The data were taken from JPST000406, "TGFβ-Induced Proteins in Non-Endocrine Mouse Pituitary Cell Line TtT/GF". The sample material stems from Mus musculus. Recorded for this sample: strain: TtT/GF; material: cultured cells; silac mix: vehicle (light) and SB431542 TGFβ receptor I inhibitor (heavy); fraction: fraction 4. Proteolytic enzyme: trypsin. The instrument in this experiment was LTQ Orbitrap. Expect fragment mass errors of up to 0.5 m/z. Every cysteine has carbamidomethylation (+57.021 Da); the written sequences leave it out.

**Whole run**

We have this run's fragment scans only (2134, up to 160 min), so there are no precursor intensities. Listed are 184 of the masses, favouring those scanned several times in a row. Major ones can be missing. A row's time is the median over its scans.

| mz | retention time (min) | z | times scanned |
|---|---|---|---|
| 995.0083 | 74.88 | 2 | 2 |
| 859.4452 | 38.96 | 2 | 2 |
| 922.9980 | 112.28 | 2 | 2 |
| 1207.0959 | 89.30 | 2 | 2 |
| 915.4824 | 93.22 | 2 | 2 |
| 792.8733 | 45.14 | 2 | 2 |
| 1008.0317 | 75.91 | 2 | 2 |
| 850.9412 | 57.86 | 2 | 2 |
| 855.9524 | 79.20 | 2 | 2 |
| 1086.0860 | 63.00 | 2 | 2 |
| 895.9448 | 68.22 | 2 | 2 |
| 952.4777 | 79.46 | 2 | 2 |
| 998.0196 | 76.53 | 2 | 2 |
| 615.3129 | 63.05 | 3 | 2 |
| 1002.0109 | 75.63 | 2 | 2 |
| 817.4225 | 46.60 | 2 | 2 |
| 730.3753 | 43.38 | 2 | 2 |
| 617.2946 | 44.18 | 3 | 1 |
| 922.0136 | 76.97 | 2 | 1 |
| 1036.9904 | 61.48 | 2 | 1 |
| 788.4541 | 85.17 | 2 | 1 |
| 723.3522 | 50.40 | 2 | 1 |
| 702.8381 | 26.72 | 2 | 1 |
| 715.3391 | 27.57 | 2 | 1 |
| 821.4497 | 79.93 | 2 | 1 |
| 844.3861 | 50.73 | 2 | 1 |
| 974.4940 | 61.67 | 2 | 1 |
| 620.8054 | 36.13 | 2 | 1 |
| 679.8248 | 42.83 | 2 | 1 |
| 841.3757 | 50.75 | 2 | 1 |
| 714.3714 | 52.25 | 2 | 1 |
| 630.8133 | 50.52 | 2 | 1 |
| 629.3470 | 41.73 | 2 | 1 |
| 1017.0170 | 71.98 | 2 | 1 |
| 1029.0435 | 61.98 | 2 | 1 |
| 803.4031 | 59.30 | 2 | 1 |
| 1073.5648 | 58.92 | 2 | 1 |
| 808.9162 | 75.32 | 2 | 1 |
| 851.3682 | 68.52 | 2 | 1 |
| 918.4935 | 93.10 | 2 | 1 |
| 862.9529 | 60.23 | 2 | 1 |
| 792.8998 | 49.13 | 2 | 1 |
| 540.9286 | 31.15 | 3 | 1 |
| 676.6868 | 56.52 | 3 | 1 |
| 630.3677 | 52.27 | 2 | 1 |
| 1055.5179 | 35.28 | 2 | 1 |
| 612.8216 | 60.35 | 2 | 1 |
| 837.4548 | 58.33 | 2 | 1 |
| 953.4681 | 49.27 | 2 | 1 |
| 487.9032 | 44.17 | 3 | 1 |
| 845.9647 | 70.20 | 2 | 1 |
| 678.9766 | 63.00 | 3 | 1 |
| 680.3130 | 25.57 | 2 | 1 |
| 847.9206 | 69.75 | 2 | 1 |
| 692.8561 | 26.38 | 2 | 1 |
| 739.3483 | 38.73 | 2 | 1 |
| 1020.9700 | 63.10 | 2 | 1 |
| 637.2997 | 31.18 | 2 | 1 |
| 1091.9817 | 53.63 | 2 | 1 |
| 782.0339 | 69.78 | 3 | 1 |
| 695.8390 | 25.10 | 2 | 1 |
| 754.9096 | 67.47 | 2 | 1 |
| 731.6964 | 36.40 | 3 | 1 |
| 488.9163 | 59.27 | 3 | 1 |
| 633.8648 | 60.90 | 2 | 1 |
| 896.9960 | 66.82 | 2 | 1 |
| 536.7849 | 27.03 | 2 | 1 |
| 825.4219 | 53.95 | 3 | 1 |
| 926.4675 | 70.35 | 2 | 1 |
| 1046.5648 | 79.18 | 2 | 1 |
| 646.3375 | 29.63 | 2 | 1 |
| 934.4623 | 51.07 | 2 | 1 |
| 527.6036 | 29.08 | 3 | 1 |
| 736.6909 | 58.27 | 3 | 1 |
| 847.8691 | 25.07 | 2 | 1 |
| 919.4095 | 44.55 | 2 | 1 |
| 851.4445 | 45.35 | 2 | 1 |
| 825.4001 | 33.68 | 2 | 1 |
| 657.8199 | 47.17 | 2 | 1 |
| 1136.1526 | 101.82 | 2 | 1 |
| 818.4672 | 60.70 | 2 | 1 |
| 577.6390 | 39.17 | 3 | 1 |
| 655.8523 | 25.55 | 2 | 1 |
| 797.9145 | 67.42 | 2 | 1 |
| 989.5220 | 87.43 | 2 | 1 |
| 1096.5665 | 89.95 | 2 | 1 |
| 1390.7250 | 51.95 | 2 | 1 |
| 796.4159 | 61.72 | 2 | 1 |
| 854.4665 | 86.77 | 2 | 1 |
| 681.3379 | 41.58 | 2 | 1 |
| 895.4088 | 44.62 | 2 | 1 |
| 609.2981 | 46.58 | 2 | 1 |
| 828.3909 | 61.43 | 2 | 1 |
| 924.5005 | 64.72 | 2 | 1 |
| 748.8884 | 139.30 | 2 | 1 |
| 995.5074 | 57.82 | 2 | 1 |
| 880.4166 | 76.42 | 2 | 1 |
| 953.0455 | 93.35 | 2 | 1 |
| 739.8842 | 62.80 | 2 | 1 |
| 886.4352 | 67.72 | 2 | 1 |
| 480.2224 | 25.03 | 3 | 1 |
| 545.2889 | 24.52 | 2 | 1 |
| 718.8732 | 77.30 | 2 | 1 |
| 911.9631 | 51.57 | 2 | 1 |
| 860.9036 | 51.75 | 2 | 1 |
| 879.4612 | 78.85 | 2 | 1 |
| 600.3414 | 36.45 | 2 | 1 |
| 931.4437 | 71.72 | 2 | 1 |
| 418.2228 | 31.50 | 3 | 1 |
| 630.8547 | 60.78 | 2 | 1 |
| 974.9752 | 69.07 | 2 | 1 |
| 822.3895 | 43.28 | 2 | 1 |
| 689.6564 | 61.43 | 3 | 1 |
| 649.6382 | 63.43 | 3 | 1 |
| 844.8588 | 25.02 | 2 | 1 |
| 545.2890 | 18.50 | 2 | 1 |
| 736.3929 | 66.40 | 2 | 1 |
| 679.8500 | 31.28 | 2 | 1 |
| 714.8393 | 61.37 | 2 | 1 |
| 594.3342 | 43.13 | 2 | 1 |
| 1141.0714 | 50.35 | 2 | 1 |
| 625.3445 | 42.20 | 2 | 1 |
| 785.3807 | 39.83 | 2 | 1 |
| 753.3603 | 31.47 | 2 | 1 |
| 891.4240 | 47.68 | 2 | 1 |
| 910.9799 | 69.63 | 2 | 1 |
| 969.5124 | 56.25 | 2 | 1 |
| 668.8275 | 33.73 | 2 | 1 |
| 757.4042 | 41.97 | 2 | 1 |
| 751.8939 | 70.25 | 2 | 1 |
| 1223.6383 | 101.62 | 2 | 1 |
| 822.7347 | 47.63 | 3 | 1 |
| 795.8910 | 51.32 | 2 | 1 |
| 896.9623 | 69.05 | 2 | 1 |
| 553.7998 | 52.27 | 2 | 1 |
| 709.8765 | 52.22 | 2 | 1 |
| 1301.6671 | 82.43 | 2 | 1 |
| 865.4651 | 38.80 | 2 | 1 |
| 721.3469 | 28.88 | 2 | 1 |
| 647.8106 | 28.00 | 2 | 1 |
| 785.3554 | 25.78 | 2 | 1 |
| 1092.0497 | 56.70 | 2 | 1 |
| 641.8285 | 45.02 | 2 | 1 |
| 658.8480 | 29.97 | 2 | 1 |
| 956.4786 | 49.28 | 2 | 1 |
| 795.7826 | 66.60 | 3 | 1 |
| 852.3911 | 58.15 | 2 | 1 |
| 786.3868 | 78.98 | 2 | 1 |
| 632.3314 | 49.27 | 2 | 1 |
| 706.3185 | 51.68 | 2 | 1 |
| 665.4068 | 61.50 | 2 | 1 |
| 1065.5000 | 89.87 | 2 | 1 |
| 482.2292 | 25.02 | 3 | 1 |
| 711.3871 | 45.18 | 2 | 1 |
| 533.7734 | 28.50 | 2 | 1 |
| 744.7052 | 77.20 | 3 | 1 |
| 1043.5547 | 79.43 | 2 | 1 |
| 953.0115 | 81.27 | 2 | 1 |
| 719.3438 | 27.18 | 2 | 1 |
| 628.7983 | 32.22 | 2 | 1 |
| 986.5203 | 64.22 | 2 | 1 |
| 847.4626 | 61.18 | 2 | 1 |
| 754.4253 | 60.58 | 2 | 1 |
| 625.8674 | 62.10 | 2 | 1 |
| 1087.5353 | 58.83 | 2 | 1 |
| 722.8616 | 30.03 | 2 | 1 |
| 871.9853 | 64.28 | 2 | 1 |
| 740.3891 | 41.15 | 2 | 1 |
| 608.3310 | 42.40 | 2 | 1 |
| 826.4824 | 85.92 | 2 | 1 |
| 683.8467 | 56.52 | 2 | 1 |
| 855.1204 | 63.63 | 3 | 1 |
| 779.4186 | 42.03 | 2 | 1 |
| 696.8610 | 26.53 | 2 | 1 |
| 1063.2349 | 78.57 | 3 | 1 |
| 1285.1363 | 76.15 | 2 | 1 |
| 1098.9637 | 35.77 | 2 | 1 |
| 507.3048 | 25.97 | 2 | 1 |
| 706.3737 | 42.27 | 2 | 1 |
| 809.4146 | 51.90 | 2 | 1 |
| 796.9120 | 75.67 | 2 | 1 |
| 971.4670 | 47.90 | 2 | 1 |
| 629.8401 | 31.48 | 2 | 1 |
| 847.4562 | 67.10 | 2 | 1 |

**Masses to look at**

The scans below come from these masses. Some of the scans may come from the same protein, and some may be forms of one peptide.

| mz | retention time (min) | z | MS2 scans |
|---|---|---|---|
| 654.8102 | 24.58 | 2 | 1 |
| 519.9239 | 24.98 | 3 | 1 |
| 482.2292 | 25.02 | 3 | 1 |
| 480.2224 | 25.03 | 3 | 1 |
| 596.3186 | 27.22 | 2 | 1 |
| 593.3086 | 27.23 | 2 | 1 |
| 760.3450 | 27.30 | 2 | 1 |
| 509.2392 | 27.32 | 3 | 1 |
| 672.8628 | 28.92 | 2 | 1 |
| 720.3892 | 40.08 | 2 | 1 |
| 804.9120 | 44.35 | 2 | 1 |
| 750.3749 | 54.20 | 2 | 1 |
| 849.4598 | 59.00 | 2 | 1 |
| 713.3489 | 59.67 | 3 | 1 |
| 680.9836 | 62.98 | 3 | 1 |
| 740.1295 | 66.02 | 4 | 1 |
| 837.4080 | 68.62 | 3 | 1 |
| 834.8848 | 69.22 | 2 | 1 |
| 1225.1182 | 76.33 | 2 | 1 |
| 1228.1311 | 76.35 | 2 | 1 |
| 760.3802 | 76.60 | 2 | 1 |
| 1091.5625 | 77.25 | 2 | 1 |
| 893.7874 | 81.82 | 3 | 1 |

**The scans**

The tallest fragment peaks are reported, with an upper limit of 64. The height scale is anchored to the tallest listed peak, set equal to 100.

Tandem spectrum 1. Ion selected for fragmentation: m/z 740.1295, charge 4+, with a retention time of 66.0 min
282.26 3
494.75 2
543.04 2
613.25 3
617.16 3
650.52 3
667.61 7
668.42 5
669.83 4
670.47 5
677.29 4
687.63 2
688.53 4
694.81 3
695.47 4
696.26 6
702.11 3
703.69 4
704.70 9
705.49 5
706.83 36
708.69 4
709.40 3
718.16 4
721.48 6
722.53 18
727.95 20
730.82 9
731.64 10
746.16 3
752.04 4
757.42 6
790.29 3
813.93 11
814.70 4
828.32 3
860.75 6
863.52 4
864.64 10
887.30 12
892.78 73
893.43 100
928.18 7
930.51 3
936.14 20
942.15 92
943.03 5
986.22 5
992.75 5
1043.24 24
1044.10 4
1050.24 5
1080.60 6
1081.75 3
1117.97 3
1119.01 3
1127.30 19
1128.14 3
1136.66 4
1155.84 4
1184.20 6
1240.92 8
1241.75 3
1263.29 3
Peaks accounted for: y13^2 (757.42), y14^2 (813.93), y15^2 (863.52), y16^2 (928.18), y18^2 (1043.24), y21^2 (1184.20), y24^3 (892.78), y25^3 (942.15), b2 (282.26), b18^2 (1050.24), b23^3 (864.64), b25^3 or y25-18^3 (936.14), y20^2 or b20-18^2 (1127.30)
Proposed peptides:
* K(+6)FPVLNPATEEVICHVEEGDK(+6)ADVDK(+6) - 0.99
From: Aldehyde dehydrogenase 1A1 (Aldh1a1, P24549) (or a close relative)

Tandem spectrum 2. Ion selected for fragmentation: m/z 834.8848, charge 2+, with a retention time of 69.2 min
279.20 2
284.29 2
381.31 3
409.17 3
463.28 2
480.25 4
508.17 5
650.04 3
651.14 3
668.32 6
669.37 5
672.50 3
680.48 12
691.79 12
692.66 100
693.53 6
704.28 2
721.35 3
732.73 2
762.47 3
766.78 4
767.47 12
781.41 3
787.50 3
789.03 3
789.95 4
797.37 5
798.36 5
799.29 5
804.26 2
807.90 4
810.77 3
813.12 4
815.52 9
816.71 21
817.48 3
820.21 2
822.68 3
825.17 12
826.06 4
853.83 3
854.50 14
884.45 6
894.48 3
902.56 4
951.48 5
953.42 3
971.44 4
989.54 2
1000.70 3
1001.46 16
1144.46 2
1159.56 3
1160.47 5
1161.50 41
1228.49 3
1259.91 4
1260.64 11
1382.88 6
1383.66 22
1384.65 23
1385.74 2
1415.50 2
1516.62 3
Peaks accounted for: y6 (680.48), y7 (767.47), y8 (854.50), y9 (1001.46), y10 (1161.50), y11 (1260.64), b4 (409.17), b5 (508.17), b6 (668.32), b7 (815.52), b8 (902.56), b9 (989.54), b13 (1415.50), b14 (1516.62), y10-17 (1144.46), b8-18 (884.45), b9-18 (971.44), a4 (381.31), a5 (480.25), a7 (787.50)
Proposed peptides:
* GFGFVCFSSPEEATK(+6) - 0.99
From: Polyadenylate-binding protein 1 (Pabpc1, P29341) (or a close relative)

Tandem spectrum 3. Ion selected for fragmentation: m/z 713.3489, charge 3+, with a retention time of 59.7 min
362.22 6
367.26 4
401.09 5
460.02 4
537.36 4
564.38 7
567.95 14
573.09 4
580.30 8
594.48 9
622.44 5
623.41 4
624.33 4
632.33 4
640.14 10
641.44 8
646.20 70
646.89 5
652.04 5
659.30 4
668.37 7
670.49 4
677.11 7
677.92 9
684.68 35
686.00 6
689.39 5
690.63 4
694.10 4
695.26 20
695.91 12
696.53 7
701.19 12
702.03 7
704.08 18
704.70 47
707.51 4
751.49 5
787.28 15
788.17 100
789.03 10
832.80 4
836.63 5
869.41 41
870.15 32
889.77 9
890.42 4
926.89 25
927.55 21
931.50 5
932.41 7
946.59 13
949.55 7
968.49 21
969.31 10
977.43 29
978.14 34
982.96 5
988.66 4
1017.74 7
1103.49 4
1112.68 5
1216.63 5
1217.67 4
Peaks accounted for: y5 (622.44), y9^2 (567.95), y13^2 (788.17), y14^2 (869.41), y14^3 (580.30), y15^2 (926.89), y16^2 (977.43), y17^3 (684.68), b4 (401.09), b5 (564.38), y16-18^2 (968.49)
Proposed peptides:
* SPTDYPVEDAFCK(+6)PQLMK(+6) - 0.99
From: Retinoic acid-induced protein 3 (Gprc5a, Q8BHL4)

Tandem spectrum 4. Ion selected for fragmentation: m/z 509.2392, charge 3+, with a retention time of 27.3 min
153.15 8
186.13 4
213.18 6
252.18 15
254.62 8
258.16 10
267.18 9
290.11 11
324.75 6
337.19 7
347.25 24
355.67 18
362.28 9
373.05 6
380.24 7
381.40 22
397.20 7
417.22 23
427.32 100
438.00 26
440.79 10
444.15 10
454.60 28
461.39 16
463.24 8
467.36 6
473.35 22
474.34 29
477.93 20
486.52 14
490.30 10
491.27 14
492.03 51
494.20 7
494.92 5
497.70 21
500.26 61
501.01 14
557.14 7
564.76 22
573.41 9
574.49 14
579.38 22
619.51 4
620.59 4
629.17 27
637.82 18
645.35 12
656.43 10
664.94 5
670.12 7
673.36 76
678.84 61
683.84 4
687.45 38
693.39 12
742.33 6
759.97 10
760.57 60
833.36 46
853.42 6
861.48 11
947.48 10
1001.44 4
Peaks accounted for: y1 (153.15), y2 (252.18), y5 (673.36), y5^2 (337.19), y6 (833.36), y6^2 (417.22), y7 (947.48), y7^2 (474.34), b2 (267.18), b3 (380.24), b4^2 (254.62), b5 (579.38), b5^2 (290.11), b6 (693.39), b6^2 (347.25), b7 (853.42), b7^2 (427.32), b9^2 (573.41), b10^2 (637.82), b11^2 (687.45), y8-17 (1001.44), b3-18 (362.28), b4-18 (490.30), b4-17 (491.27)
Proposed peptides:
* HELQANCYEEVK(+6) - 0.99
From: Cofilin-1 (Cfl1, P18760)

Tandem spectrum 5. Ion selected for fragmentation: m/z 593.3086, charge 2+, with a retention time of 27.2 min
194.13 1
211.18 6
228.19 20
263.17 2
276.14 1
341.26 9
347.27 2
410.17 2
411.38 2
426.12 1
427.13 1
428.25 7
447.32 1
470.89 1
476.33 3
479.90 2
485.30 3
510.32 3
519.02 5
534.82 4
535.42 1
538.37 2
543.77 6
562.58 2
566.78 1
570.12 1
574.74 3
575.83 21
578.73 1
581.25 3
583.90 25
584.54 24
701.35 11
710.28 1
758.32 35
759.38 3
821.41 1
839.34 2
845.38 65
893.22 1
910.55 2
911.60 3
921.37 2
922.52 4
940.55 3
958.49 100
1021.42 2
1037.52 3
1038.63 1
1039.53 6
Peaks accounted for: y2 (276.14), y3 (347.27), y4 (476.33), y6 (701.35), y7 (758.32), y8 (845.38), y9 (958.49), y10^2 (543.77), b2 (228.19), b3 (341.26), b4 (428.25), b5 (485.30), b9 (910.55), b10 (1039.53), y9-18 (940.55), y10-18^2 (534.82), b2-17 (211.18), b4-18 (410.17), precursor-18^2 (584.54), y7 isotope (759.38)
Proposed peptides:
* VQLSGPQEAEK - 0.99
From: COP9 signalosome complex subunit 3 (Cops3, O88543)

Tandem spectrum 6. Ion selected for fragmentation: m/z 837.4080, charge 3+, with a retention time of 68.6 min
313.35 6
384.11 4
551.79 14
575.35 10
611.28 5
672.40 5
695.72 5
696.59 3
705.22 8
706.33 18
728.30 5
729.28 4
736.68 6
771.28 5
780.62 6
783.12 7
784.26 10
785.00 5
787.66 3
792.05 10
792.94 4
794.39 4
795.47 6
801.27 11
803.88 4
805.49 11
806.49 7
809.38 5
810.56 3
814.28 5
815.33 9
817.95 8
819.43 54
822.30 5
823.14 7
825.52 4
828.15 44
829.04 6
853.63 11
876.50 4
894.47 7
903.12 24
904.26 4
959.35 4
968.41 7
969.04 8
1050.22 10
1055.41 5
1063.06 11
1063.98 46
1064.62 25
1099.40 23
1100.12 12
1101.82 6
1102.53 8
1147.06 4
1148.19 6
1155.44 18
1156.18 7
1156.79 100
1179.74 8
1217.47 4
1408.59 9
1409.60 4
Peaks accounted for: y4 (575.35), y5 (706.33), y6 (805.49), y9 (1102.53), y9^2 (551.79), y10 (1217.47), y18^2 (1063.98), y20^2 (1156.79), b4 (384.11), b13 (1408.59), b15^2 (817.95), b16^2 (853.63), b17^2 (903.12), b18^2 (968.41), b19^2 (1050.22), b21^2 (1179.74), y19^2 or b20^2 (1099.40), y6 isotope (806.49), b13 isotope (1409.60)
Proposed peptides:
* VVNAPIFHVNSDDPEAVMYVCK(+6) - 0.99
From: 2-oxoglutarate dehydrogenase complex component E1 (Ogdh, Q60597)

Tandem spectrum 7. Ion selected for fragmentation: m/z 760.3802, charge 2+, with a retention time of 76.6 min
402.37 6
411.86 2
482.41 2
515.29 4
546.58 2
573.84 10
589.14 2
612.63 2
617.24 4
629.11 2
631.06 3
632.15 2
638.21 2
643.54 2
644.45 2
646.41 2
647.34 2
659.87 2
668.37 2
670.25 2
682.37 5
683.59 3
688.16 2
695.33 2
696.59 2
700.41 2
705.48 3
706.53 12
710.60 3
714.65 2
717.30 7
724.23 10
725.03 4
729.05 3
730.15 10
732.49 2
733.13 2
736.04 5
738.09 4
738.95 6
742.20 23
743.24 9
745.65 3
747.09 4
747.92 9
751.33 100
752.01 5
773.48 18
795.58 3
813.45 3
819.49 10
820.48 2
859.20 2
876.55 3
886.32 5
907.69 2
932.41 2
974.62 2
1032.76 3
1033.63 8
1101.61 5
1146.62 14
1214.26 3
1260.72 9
Peaks accounted for: y3 (402.37), y4 (515.29), y6 (773.48), y9 (1146.62), y9^2 (573.84), y10 (1260.72), y10^2 (631.06), b7 (876.55), b5-17 (617.24), b6-17 (730.15), b9-17 (1101.61), precursor-18^2 (751.33)
Proposed peptides:
* QMNPYIEEILNR - 0.99
From: Exportin-T (Xpot, Q9CRT8)

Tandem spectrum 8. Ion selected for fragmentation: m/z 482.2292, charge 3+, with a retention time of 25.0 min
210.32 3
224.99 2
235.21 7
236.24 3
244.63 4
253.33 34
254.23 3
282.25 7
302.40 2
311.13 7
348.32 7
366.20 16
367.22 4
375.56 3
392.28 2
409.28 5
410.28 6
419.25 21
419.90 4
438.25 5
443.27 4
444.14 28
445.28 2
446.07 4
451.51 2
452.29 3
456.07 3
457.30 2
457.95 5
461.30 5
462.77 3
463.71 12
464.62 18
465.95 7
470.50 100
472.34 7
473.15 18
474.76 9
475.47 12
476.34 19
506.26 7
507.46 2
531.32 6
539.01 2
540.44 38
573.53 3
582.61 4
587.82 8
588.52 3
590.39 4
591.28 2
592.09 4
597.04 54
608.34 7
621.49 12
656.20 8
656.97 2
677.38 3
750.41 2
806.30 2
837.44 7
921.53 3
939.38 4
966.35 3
Peaks accounted for: y2 (282.25), y3 (419.25), y4 (506.26), y5 (621.49), y6 (750.41), y7 (837.44), y9^2 (540.44), y10^2 (597.04), y11^3 (444.14), b2 (253.33), b3 (366.20), b5 (608.34), b8 (939.38), b8^2 (470.50), y8-18^2 (474.76), y8-17^2 (475.47), b6-18 (677.38), precursor-18^3 (476.34), b3 isotope (367.22)
Proposed peptides:
* DHLLESEDSHTR(+6) - 0.99
From: Thyroid hormone receptor interactor 11 (Trip11, B2RY51)

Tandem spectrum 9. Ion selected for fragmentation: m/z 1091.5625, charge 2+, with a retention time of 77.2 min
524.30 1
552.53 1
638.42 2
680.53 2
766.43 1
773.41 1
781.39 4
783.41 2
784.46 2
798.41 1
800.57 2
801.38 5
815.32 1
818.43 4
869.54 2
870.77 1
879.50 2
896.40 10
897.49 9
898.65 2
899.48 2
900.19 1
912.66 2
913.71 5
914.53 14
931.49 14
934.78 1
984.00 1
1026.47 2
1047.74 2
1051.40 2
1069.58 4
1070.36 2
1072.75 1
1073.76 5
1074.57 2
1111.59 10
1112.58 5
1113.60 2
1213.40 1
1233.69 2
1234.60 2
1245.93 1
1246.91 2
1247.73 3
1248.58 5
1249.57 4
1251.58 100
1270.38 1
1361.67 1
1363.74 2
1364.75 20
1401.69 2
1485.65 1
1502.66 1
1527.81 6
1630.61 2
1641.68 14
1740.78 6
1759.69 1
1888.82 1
Peaks accounted for: y6 (781.39), y8 (1026.47), y10 (1251.58), y11 (1364.75), y12 (1527.81), y13 (1641.68), y14 (1740.78), b7 (818.43), b8 (931.49), b12 (1401.69), y10-18 (1233.69), b5-17 (524.30), b7-17 (801.38), b8-17 (914.53)
Proposed peptides:
* TNLIVNYLPQNMTQEELR(+6) - 0.99
From: ELAV-like protein 1 (Elavl1, P70372)

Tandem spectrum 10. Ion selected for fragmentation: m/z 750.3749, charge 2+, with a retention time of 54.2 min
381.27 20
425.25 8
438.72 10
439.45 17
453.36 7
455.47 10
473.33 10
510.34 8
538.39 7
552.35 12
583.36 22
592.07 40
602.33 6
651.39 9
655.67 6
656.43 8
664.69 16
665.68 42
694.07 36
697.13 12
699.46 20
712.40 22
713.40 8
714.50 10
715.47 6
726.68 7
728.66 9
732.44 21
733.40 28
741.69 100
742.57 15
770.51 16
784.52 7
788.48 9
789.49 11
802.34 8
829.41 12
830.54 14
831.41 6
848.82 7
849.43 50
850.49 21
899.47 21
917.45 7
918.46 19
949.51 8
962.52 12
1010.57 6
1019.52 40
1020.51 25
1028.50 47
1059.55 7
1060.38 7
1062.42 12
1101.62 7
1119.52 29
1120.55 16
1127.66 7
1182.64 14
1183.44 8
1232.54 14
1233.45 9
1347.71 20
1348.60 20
Peaks accounted for: y3 (381.27), y5 (583.36), y6 (712.40), y7 (849.43), y7^2 (425.25), y8 (962.52), y9 (1019.52), y10 (1182.64), y10^2 (592.07), y11^2 (665.68), y12^2 (694.07), b5 (538.39), b6 (651.39), b7 (788.48), b8 (917.45), b10 (1119.52), b11 (1232.54), b12 (1347.71), y11-18^2 (656.43), b7-18 (770.51), b8-18 (899.47), b10-18 (1101.62), a4 (453.36), precursor-18^2 (741.69), y6 isotope (713.40), y7 isotope (850.49), y9 isotope (1020.51), b10 isotope (1120.55), y10 isotope (1183.44), b11 isotope (1233.45), b12 isotope (1348.60)
Proposed peptides:
* LGFYGLHESDLDK(+6) - 0.99
From: 2-oxoglutarate dehydrogenase complex component E1 (Ogdh, Q60597)

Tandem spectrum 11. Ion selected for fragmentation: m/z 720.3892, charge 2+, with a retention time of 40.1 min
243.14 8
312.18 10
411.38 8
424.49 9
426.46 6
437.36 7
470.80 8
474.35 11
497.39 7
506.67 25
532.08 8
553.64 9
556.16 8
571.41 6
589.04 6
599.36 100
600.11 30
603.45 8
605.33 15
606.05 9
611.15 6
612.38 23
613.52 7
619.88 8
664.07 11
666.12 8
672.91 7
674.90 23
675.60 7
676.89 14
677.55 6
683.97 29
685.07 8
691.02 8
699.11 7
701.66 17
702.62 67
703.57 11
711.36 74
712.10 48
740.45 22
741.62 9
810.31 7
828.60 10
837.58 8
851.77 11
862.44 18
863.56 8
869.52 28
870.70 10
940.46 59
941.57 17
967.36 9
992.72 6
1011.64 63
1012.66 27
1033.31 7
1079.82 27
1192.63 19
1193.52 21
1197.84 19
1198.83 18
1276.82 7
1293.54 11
Peaks accounted for: y4 (474.35), y5 (603.45), y6 (740.45), y7 (869.52), y8 (940.46), y8^2 (470.80), y9 (1011.64), y11^2 (599.36), y12^2 (664.07), b2 (243.14), b6 (571.41), b8 (837.58), b11 (1192.63), y7-18^2 (426.46), y9-18^2 (497.39), b3-18 (312.18), b4-18 (411.38), precursor-18^2 (711.36), y6 isotope (741.62), y7 isotope (870.70), y8 isotope (941.57), y9 isotope (1012.66)
Proposed peptides:
* LESVAAEHEILTK - 0.99
From: Protein CIP2A (Cip2a, Q8BWY9)

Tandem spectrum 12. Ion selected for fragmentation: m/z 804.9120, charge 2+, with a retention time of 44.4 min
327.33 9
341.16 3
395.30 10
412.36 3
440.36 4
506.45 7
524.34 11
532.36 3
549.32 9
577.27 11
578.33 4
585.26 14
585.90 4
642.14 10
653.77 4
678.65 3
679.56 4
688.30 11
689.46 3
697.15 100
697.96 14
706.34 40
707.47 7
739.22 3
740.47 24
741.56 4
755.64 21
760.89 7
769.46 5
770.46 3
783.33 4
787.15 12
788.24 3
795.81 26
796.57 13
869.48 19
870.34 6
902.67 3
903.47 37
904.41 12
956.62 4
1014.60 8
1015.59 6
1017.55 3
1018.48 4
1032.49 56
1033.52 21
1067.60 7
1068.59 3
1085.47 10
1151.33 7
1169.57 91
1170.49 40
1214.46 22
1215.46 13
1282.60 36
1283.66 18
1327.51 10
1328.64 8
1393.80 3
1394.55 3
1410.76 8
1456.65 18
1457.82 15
Peaks accounted for: y3 (395.30), y4 (524.34), y6 (740.47), y7 (903.47), y8 (1032.49), y9 (1169.57), y9^2 (585.26), y10 (1282.60), y10^2 (642.14), y11 (1410.76), y12^2 (755.64), b3 (327.33), b4 (440.36), b5 (577.27), b7 (869.48), b8 (956.62), b9 (1085.47), b10 (1214.46), b12 (1456.65), y11-17 (1393.80), b6-18 (688.30), b9-18 (1067.60), a4 (412.36), a5 (549.32), b6 or y11^2 (706.34), precursor-18^2 (795.81), b5 isotope (578.33), y6 isotope (741.56), b7 isotope (870.34), y7 isotope (904.41), y8 isotope (1033.52), y9 isotope (1170.49), b10 isotope (1215.46), y10 isotope (1283.66), b12 isotope (1457.82)
Proposed peptides:
* VVQLHEYSEELEK(+6) - 0.99
From: Structural maintenance of chromosomes protein 1A (Smc1a, Q9CU62)

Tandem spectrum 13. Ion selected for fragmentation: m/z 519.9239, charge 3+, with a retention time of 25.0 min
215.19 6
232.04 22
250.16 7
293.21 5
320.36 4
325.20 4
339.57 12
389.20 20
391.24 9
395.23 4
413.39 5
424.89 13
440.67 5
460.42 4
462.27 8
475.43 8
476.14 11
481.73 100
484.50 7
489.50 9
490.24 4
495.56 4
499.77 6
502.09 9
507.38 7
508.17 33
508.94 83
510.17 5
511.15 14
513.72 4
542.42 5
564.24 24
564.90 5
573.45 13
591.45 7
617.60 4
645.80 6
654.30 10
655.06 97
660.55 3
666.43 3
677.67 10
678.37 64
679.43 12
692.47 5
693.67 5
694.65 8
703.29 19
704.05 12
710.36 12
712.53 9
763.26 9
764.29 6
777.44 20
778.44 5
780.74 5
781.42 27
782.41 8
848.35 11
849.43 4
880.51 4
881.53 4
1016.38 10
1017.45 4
Peaks accounted for: y3 (325.20), y4 (462.27), y5 (591.45), y6 (678.37), y7 (777.44), y7^2 (389.20), y8 (848.35), y8^2 (424.89), y9^2 (460.42), y10^2 (508.94), y11^2 (573.45), y12^2 (655.06), y13^3 (481.73), b3 (413.39), b4 (542.42), b5^2 (320.36), b6 (710.36), b7 (781.42), b7^2 (391.24), b8 (880.51), b8^2 (440.67), b9^2 (484.50), b13^2 (703.29), b3-18 (395.23), y10^3 or y6^2 (339.57), y6 isotope (679.43), y7 isotope (778.44), b7 isotope (782.41), y8 isotope (849.43)
Proposed peptides:
* DK(+6)YEPAAVSEHGDK(+6) - 0.99
From: Sodium/potassium-transporting ATPase subunit alpha-1 (Atp1a1, Q8VDN2)

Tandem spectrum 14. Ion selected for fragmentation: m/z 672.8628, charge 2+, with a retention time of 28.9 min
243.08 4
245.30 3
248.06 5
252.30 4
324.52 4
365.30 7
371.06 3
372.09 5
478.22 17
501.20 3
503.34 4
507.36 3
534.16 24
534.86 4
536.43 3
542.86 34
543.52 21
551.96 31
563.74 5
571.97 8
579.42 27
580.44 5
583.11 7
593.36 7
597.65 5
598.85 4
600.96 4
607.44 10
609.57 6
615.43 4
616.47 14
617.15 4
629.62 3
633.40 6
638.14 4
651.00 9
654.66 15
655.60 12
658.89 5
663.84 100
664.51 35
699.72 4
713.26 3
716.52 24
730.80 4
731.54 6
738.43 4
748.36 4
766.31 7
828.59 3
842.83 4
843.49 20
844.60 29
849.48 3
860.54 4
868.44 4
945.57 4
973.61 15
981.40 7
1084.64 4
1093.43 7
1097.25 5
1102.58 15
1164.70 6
Peaks accounted for: y2 (252.30), y3 (365.30), y5 (579.42), y6 (716.52), y7 (844.60), y8 (973.61), y9 (1102.58), y9^2 (551.96), y10^2 (616.47), b2 (243.08), b4 (501.20), b6 (766.31), b10 (1164.70), y9-18 (1084.64), y9-18^2 (542.86), y10-18^2 (607.44), b6-18 (748.36), b7-18 (849.48), y4 or y8-18^2 (478.22), precursor-18^2 (663.84), y5 isotope (580.44)
Proposed peptides:
* LEEEQHTLLAR(+6) - 0.99
From: Inhibitor of nuclear factor kappa-B kinase-interacting protein (Ikbip, Q9DBZ1)

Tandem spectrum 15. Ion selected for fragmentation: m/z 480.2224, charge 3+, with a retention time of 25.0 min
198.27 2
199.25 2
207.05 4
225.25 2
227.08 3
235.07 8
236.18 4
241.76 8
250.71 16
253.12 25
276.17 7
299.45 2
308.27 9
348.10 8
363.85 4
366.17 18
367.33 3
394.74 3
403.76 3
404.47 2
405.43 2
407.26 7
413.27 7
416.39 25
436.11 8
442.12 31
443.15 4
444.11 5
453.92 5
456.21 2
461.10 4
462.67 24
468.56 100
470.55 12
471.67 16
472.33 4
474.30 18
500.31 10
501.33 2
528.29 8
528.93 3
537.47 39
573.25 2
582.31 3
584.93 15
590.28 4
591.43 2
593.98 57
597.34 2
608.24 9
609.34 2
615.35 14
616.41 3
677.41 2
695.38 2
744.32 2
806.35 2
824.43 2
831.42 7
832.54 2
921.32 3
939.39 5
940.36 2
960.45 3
Against scan 8, this peptide measures about 6.02 Da lighter. The peaks in common include scan 8's b2, b3, b5, b8 and b8^2. Moved by the same mass: scan 8's y2 to 276.17, y3 to 413.27, y4 to 500.31, y5 to 615.35, y6 to 744.32.
Peaks accounted for: y2 (276.17), y3 (413.27), y4 (500.31), y4^2 (250.71), y5 (615.35), y5^2 (308.27), y6 (744.32), y7 (831.42), y7^2 (416.39), y8 (960.45), y9^2 (537.47), y10^2 (593.98), y11^3 (442.12), b2 (253.12), b3 (366.17), b5 (608.24), b6 (695.38), b7 (824.43), b8 (939.39), b8^2 (470.55), b10^2 (582.31), y5-18 (597.34), y8-18^2 (471.67), y10-18^2 (584.93), b6-18 (677.41), b7-18^2 (403.76), b6^2 or b3-18 (348.10), precursor-18^3 (474.30), b3 isotope (367.33), y4 isotope (501.33), b5 isotope (609.34), y5 isotope (616.41), y7 isotope (832.54), b8 isotope (940.36)
Proposed peptides:
* DHLLESEDSHTR - 0.99
From: Thyroid hormone receptor interactor 11 (Trip11, B2RY51)

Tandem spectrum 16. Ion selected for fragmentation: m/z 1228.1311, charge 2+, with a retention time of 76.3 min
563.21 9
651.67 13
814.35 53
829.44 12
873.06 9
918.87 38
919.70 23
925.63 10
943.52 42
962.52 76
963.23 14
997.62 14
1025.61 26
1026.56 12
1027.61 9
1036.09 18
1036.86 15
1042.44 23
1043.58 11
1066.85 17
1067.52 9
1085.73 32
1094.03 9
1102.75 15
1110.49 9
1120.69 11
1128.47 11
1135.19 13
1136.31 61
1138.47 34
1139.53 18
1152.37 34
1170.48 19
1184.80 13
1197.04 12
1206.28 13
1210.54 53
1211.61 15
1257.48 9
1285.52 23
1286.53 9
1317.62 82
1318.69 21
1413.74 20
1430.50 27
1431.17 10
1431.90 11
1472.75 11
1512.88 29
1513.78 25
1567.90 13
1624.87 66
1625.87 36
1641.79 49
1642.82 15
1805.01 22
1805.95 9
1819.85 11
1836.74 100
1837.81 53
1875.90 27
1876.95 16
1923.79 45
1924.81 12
Peaks accounted for: y7 (814.35), y8 (943.52), y9 (1042.44), y10 (1170.48), y11 (1317.62), y12 (1430.50), y13 (1567.90), y14 (1624.87), y16 (1836.74), y16^2 (918.87), y17 (1923.79), y17^2 (962.52), y18^2 (1036.09), y19^2 (1085.73), y20^2 (1136.31), b11 (1138.47), b12 (1285.52), b13 (1413.74), b14 (1512.88), b15 (1641.79), b16 (1805.01), b17 (1875.90), b20^2 (1102.75), y5-17 (563.21), y16-17 (1819.85), b10 or y9-17 (1025.61), y9 isotope (1043.58), b11 isotope (1139.53), b12 isotope (1286.53), y11 isotope (1318.69), b14 isotope (1513.78), y14 isotope (1625.87), b15 isotope (1642.82), b16 isotope (1805.95), y16 isotope (1837.81), b17 isotope (1876.95), y17 isotope (1924.81)
Proposed peptides:
* AITVFSPDGHLFQVEYAQEAVK(+6) - 0.99
From: Proteasome subunit alpha type-7 (Psma7, Q9Z2U0) (or a close relative)

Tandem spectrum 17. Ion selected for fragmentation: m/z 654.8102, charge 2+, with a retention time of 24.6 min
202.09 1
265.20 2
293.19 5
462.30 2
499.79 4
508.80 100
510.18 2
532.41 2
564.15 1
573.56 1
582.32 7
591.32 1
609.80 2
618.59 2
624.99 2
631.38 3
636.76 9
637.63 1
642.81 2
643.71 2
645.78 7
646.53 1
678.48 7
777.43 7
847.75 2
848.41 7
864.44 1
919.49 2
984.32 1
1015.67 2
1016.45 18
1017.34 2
Compared with scan 13, this peptide measures about 249.14 Da lighter. Shared peaks include that scan's y4, y5, y6, y7, y8 and y10^2. Moved by the same mass: scan 13's b4 to 293.19 (b2 here), b8 to 631.38 (b6 here).
Peaks accounted for: y4 (462.30), y5 (591.32), y6 (678.48), y7 (777.43), y8 (848.41), y10 (1016.45), y10^2 (508.80), b2 (293.19), b6 (631.38), y10-18^2 (499.79), a2 (265.20), precursor-18^2 (645.78), y10 isotope (1017.34)
Proposed peptides:
* YEPAAVSEHGDK(+6) - 0.99
From: Sodium/potassium-transporting ATPase subunit alpha-1 (Atp1a1, Q8VDN2)

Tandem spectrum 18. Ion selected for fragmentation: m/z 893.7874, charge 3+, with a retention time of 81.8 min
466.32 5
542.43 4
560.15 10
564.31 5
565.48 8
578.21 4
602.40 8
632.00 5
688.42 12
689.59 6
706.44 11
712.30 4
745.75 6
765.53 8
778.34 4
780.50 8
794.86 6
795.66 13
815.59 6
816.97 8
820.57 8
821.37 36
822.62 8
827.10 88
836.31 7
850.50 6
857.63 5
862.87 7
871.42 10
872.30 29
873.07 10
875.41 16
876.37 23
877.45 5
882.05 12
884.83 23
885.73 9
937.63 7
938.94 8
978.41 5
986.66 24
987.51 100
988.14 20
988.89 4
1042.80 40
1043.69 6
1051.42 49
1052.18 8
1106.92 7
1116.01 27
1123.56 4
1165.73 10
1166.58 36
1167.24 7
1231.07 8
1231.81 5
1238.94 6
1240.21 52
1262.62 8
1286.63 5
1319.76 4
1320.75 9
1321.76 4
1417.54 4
Peaks accounted for: y4 (564.31), y8 (937.63), y10 (1165.73), y11 (1262.62), y11^2 (632.00), y14^2 (795.66), y17^2 (987.51), y18^2 (1051.42), y19^2 (1116.01), y20^2 (1166.58), y21^2 (1240.21), y21^3 (827.10), b5 (578.21), b6 (706.44), b15^2 (872.30), y18-18^2 (1042.80), y21-18^3 (821.37), b6-18 (688.42)
Proposed peptides:
* TVFTEQPTWVIDPIDGTTNFVHR(+6) - 0.99
From: Inositol-1-monophosphatase (Impa1, Q924B0)

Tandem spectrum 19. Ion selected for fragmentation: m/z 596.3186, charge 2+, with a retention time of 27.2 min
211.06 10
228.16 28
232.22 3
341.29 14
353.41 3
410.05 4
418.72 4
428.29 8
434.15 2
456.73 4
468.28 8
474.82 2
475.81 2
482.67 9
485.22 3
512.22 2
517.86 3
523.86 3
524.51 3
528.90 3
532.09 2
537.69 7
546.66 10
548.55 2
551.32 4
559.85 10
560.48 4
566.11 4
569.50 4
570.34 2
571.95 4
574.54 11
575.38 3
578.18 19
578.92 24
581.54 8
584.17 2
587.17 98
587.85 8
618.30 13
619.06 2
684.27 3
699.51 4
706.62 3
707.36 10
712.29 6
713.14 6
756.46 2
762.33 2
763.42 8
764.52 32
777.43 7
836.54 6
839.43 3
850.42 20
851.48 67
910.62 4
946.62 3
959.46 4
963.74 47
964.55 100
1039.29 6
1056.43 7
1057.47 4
Against scan 5, this peptide measures about 6.02 Da heavier. Recurring here: scan 5's b2, b3, b4, b5 and b9. Shifted by that mass: that scan's y6 to 707.36, y7 to 764.52, y8 to 851.48, y9 to 964.55.
Peaks accounted for: y6 (707.36), y7 (764.52), y8 (851.48), y9 (964.55), y9^2 (482.67), b2 (228.16), b3 (341.29), b4 (428.29), b5 (485.22), b8 (839.43), b9 (910.62), y9-18 (946.62), b2-17 (211.06), b5-17 (468.28), precursor-18^2 (587.17)
Proposed peptides:
* VQLSGPQEAEK(+6) - 0.99
From: COP9 signalosome complex subunit 3 (Cops3, O88543)

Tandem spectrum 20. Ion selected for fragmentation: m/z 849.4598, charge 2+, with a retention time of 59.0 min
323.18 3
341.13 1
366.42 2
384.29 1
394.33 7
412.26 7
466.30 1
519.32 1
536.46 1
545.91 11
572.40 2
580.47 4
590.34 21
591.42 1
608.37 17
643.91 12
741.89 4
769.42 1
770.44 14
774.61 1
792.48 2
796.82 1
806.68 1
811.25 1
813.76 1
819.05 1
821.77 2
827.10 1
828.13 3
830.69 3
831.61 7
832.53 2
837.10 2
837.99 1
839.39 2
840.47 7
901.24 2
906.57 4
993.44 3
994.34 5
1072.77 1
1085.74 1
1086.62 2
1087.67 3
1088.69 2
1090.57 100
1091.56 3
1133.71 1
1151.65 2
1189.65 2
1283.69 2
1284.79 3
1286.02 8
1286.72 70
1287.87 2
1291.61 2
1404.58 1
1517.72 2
Peaks accounted for: y8 (906.57), y9 (993.44), y10 (1090.57), y10^2 (545.91), y12 (1286.72), y12^2 (643.91), y14^2 (741.89), y15^2 (770.44), b5 (412.26), b7 (608.37), b9 (792.48), b14 (1291.61), b16 (1517.72), b5-18 (394.33), b7-18 (590.34), a7 (580.47), precursor-18^2 (840.47), b7-18 isotope (591.42), y10 isotope (1091.56), y12 isotope (1287.87)
Proposed peptides:
* ASGPVPVPSGPSEELLR(+6) - 0.99
From: EMILIN-1 (Emilin1, Q99K41)

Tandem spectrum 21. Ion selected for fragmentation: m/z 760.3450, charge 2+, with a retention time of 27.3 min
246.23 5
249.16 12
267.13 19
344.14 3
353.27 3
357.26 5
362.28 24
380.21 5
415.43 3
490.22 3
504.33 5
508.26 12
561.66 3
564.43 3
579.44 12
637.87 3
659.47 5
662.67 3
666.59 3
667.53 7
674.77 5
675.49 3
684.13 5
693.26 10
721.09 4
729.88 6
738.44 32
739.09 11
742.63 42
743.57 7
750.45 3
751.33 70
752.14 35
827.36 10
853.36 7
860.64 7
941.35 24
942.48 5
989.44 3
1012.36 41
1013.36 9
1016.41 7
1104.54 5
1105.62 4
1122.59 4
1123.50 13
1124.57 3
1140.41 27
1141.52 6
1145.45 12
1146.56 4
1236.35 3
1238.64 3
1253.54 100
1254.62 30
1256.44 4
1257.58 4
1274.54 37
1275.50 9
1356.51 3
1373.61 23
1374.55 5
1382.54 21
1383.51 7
Compared with scan 4, this peptide measures about 6.02 Da lighter. Shared peaks include scan 4's b2, b3, b5, b6 and b7. Moved by the same mass: scan 4's y2 to 246.23, y6 to 827.36, y7 to 941.35.
Peaks accounted for: y2 (246.23), y4 (504.33), y6 (827.36), y7 (941.35), y8 (1012.36), y9 (1140.41), y10 (1253.54), y11 (1382.54), b2 (267.13), b3 (380.21), b4 (508.26), b5 (579.44), b6 (693.26), b7 (853.36), b8 (1016.41), b9 (1145.45), b10 (1274.54), b11 (1373.61), y3-18 (357.26), y9-18 (1122.59), y9-17 (1123.50), b2-18 (249.16), b3-18 (362.28), b4-18 (490.22), b10-18 (1256.44), b10-17 (1257.58), b11-17 (1356.51), precursor-18^2 (751.33), y7 isotope (942.48), y8 isotope (1013.36), y9-17 isotope (1124.57), y9 isotope (1141.52), b9 isotope (1146.56), y10 isotope (1254.62), b10 isotope (1275.50), b11 isotope (1374.55), y11 isotope (1383.51)
Proposed peptides:
* HELQANCYEEVK - 0.99
From: Cofilin-1 (Cfl1, P18760)

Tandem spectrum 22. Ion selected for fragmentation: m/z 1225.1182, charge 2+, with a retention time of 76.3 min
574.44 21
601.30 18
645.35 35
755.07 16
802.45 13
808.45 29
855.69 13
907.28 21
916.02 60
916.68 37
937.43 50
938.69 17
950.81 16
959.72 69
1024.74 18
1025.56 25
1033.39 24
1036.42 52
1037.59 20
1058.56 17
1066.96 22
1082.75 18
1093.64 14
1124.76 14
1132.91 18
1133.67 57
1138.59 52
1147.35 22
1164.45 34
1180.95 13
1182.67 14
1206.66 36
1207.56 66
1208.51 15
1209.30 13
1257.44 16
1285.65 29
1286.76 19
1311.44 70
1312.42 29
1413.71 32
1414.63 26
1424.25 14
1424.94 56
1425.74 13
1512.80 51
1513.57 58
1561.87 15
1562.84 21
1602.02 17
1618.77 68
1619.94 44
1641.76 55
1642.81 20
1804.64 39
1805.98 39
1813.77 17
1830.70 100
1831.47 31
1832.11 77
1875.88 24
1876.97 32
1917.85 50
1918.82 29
Against scan 16, the neutral mass is about 6.03 Da lighter. Recurring here: that scan's b11, b12, b13, b14, b15, b16 and b17. Shifted by that mass: scan 16's y7 to 808.45, y8 to 937.43, y9 to 1036.42, y10 to 1164.45, y11 to 1311.44.
Peaks accounted for: y5 (574.44), y6 (645.35), y7 (808.45), y8 (937.43), y9 (1036.42), y10 (1164.45), y11 (1311.44), y12 (1424.94), y13 (1561.87), y14 (1618.77), y16 (1830.70), y16^2 (916.02), y17 (1917.85), y17^2 (959.72), y19^2 (1082.75), y20^2 (1132.91), b10 (1025.56), b11 (1138.59), b12 (1285.65), b13 (1413.71), b14 (1512.80), b15 (1641.76), b16 (1804.64), b17 (1875.88), b17^2 (938.69), b19^2 (1066.96), y16-17 (1813.77), b6-18 (601.30), y9 isotope (1037.59), b12 isotope (1286.76), y11 isotope (1312.42), b13 isotope (1414.63), y12 isotope (1425.74), y14 isotope (1619.94), b15 isotope (1642.81), b17 isotope (1876.97), y17 isotope (1918.82)
Proposed peptides:
* AITVFSPDGHLFQVEYAQEAVK - 0.99
From: Proteasome subunit alpha type-7 (Psma7, Q9Z2U0) (or a close relative)

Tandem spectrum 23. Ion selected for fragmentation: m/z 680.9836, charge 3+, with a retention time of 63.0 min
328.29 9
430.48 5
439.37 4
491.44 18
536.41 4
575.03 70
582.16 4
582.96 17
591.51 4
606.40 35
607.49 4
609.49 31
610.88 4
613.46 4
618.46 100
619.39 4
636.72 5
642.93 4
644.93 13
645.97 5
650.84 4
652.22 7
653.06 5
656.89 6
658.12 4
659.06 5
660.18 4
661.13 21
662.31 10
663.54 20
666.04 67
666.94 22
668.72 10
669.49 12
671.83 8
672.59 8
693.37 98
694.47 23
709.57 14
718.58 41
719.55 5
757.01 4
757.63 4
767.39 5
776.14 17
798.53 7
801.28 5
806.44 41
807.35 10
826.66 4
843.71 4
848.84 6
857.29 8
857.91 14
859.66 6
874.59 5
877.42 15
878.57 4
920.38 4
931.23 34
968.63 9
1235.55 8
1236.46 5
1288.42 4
Peaks accounted for: y2 (328.29), y3 (491.44), y4 (606.40), y5 (693.37), y6 (806.44), y7 (877.42), y10^2 (642.93), y14^3 (575.03), b8 (920.38), b10^2 (582.96), b11 (1235.55), b11^2 (618.46), b13^2 (718.58), b14^2 (776.14), b16^2 (931.23), b11-18^2 (609.49), b12-18^2 (666.04), b13-18^2 (709.57), y4 isotope (607.49), y5 isotope (694.47), y6 isotope (807.35), y7 isotope (878.57), b11 isotope (1236.46)
Proposed peptides:
* AFTHTAQYDEAISDYFR(+6) - 0.99
From: Bifunctional purine biosynthesis protein ATIC (Atic, Q9CWJ9)

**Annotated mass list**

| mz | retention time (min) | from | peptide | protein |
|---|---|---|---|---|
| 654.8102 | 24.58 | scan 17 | YEPAAVSEHGDK(+6) | Atp1a1 |
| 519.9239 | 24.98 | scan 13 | DK(+6)YEPAAVSEHGDK(+6) | Atp1a1 |
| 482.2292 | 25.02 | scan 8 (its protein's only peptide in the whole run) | DHLLESEDSHTR(+6) | Trip11 (rests on one peptide) |
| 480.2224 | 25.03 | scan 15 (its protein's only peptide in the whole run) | DHLLESEDSHTR | Trip11 (rests on one peptide) |
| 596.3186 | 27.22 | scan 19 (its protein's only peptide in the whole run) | VQLSGPQEAEK(+6) | Cops3 (rests on one peptide) |
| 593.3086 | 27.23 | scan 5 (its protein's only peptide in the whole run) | VQLSGPQEAEK | Cops3 (rests on one peptide) |
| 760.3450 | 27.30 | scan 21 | HELQANCYEEVK | Cfl1 |
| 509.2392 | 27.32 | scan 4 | HELQANCYEEVK(+6) | Cfl1 |
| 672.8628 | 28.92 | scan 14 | LEEEQHTLLAR(+6) | Ikbip |
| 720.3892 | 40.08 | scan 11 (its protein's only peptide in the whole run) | LESVAAEHEILTK | Cip2a (rests on one peptide) |
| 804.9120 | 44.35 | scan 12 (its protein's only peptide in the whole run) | VVQLHEYSEELEK(+6) | Smc1a (rests on one peptide) |
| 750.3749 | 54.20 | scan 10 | LGFYGLHESDLDK(+6) | Ogdh |
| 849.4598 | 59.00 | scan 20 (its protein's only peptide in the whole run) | ASGPVPVPSGPSEELLR(+6) | Emilin1 (rests on one peptide) |
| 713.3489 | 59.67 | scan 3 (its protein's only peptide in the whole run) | SPTDYPVEDAFCK(+6)PQLMK(+6) | Gprc5a (rests on one peptide) |
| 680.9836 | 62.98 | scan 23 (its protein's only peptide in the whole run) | AFTHTAQYDEAISDYFR(+6) | Atic (rests on one peptide) |
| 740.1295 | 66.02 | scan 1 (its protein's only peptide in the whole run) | K(+6)FPVLNPATEEVICHVEEGDK(+6)ADVDK(+6) | Aldh1a1 (or a close relative) (rests on one peptide) |
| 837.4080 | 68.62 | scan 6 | VVNAPIFHVNSDDPEAVMYVCK(+6) | Ogdh |
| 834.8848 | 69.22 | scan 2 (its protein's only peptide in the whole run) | GFGFVCFSSPEEATK(+6) | Pabpc1 (or a close relative) (rests on one peptide) |
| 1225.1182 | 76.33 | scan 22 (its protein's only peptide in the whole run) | AITVFSPDGHLFQVEYAQEAVK | Psma7 (or a close relative) (rests on one peptide) |
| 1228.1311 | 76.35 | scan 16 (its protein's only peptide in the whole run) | AITVFSPDGHLFQVEYAQEAVK(+6) | Psma7 (or a close relative) (rests on one peptide) |
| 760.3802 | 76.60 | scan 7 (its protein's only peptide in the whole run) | QMNPYIEEILNR | Xpot (rests on one peptide) |
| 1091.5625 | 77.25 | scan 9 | TNLIVNYLPQNMTQEELR(+6) | Elavl1 |
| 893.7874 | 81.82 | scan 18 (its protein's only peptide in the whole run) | TVFTEQPTWVIDPIDGTTNFVHR(+6) | Impa1 (rests on one peptide) |

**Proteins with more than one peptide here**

- Scans 6 and 10: 2 peptides of 2-oxoglutarate dehydrogenase complex component E1 (Ogdh, Q60597). These scans cover residues 172-184 and 467-488 of its 1023 residues.
- Scans 13 and 17: 2 peptides of Sodium/potassium-transporting ATPase subunit alpha-1 (Atp1a1, Q8VDN2). These scans cover residues 8-21 of its 1023 residues.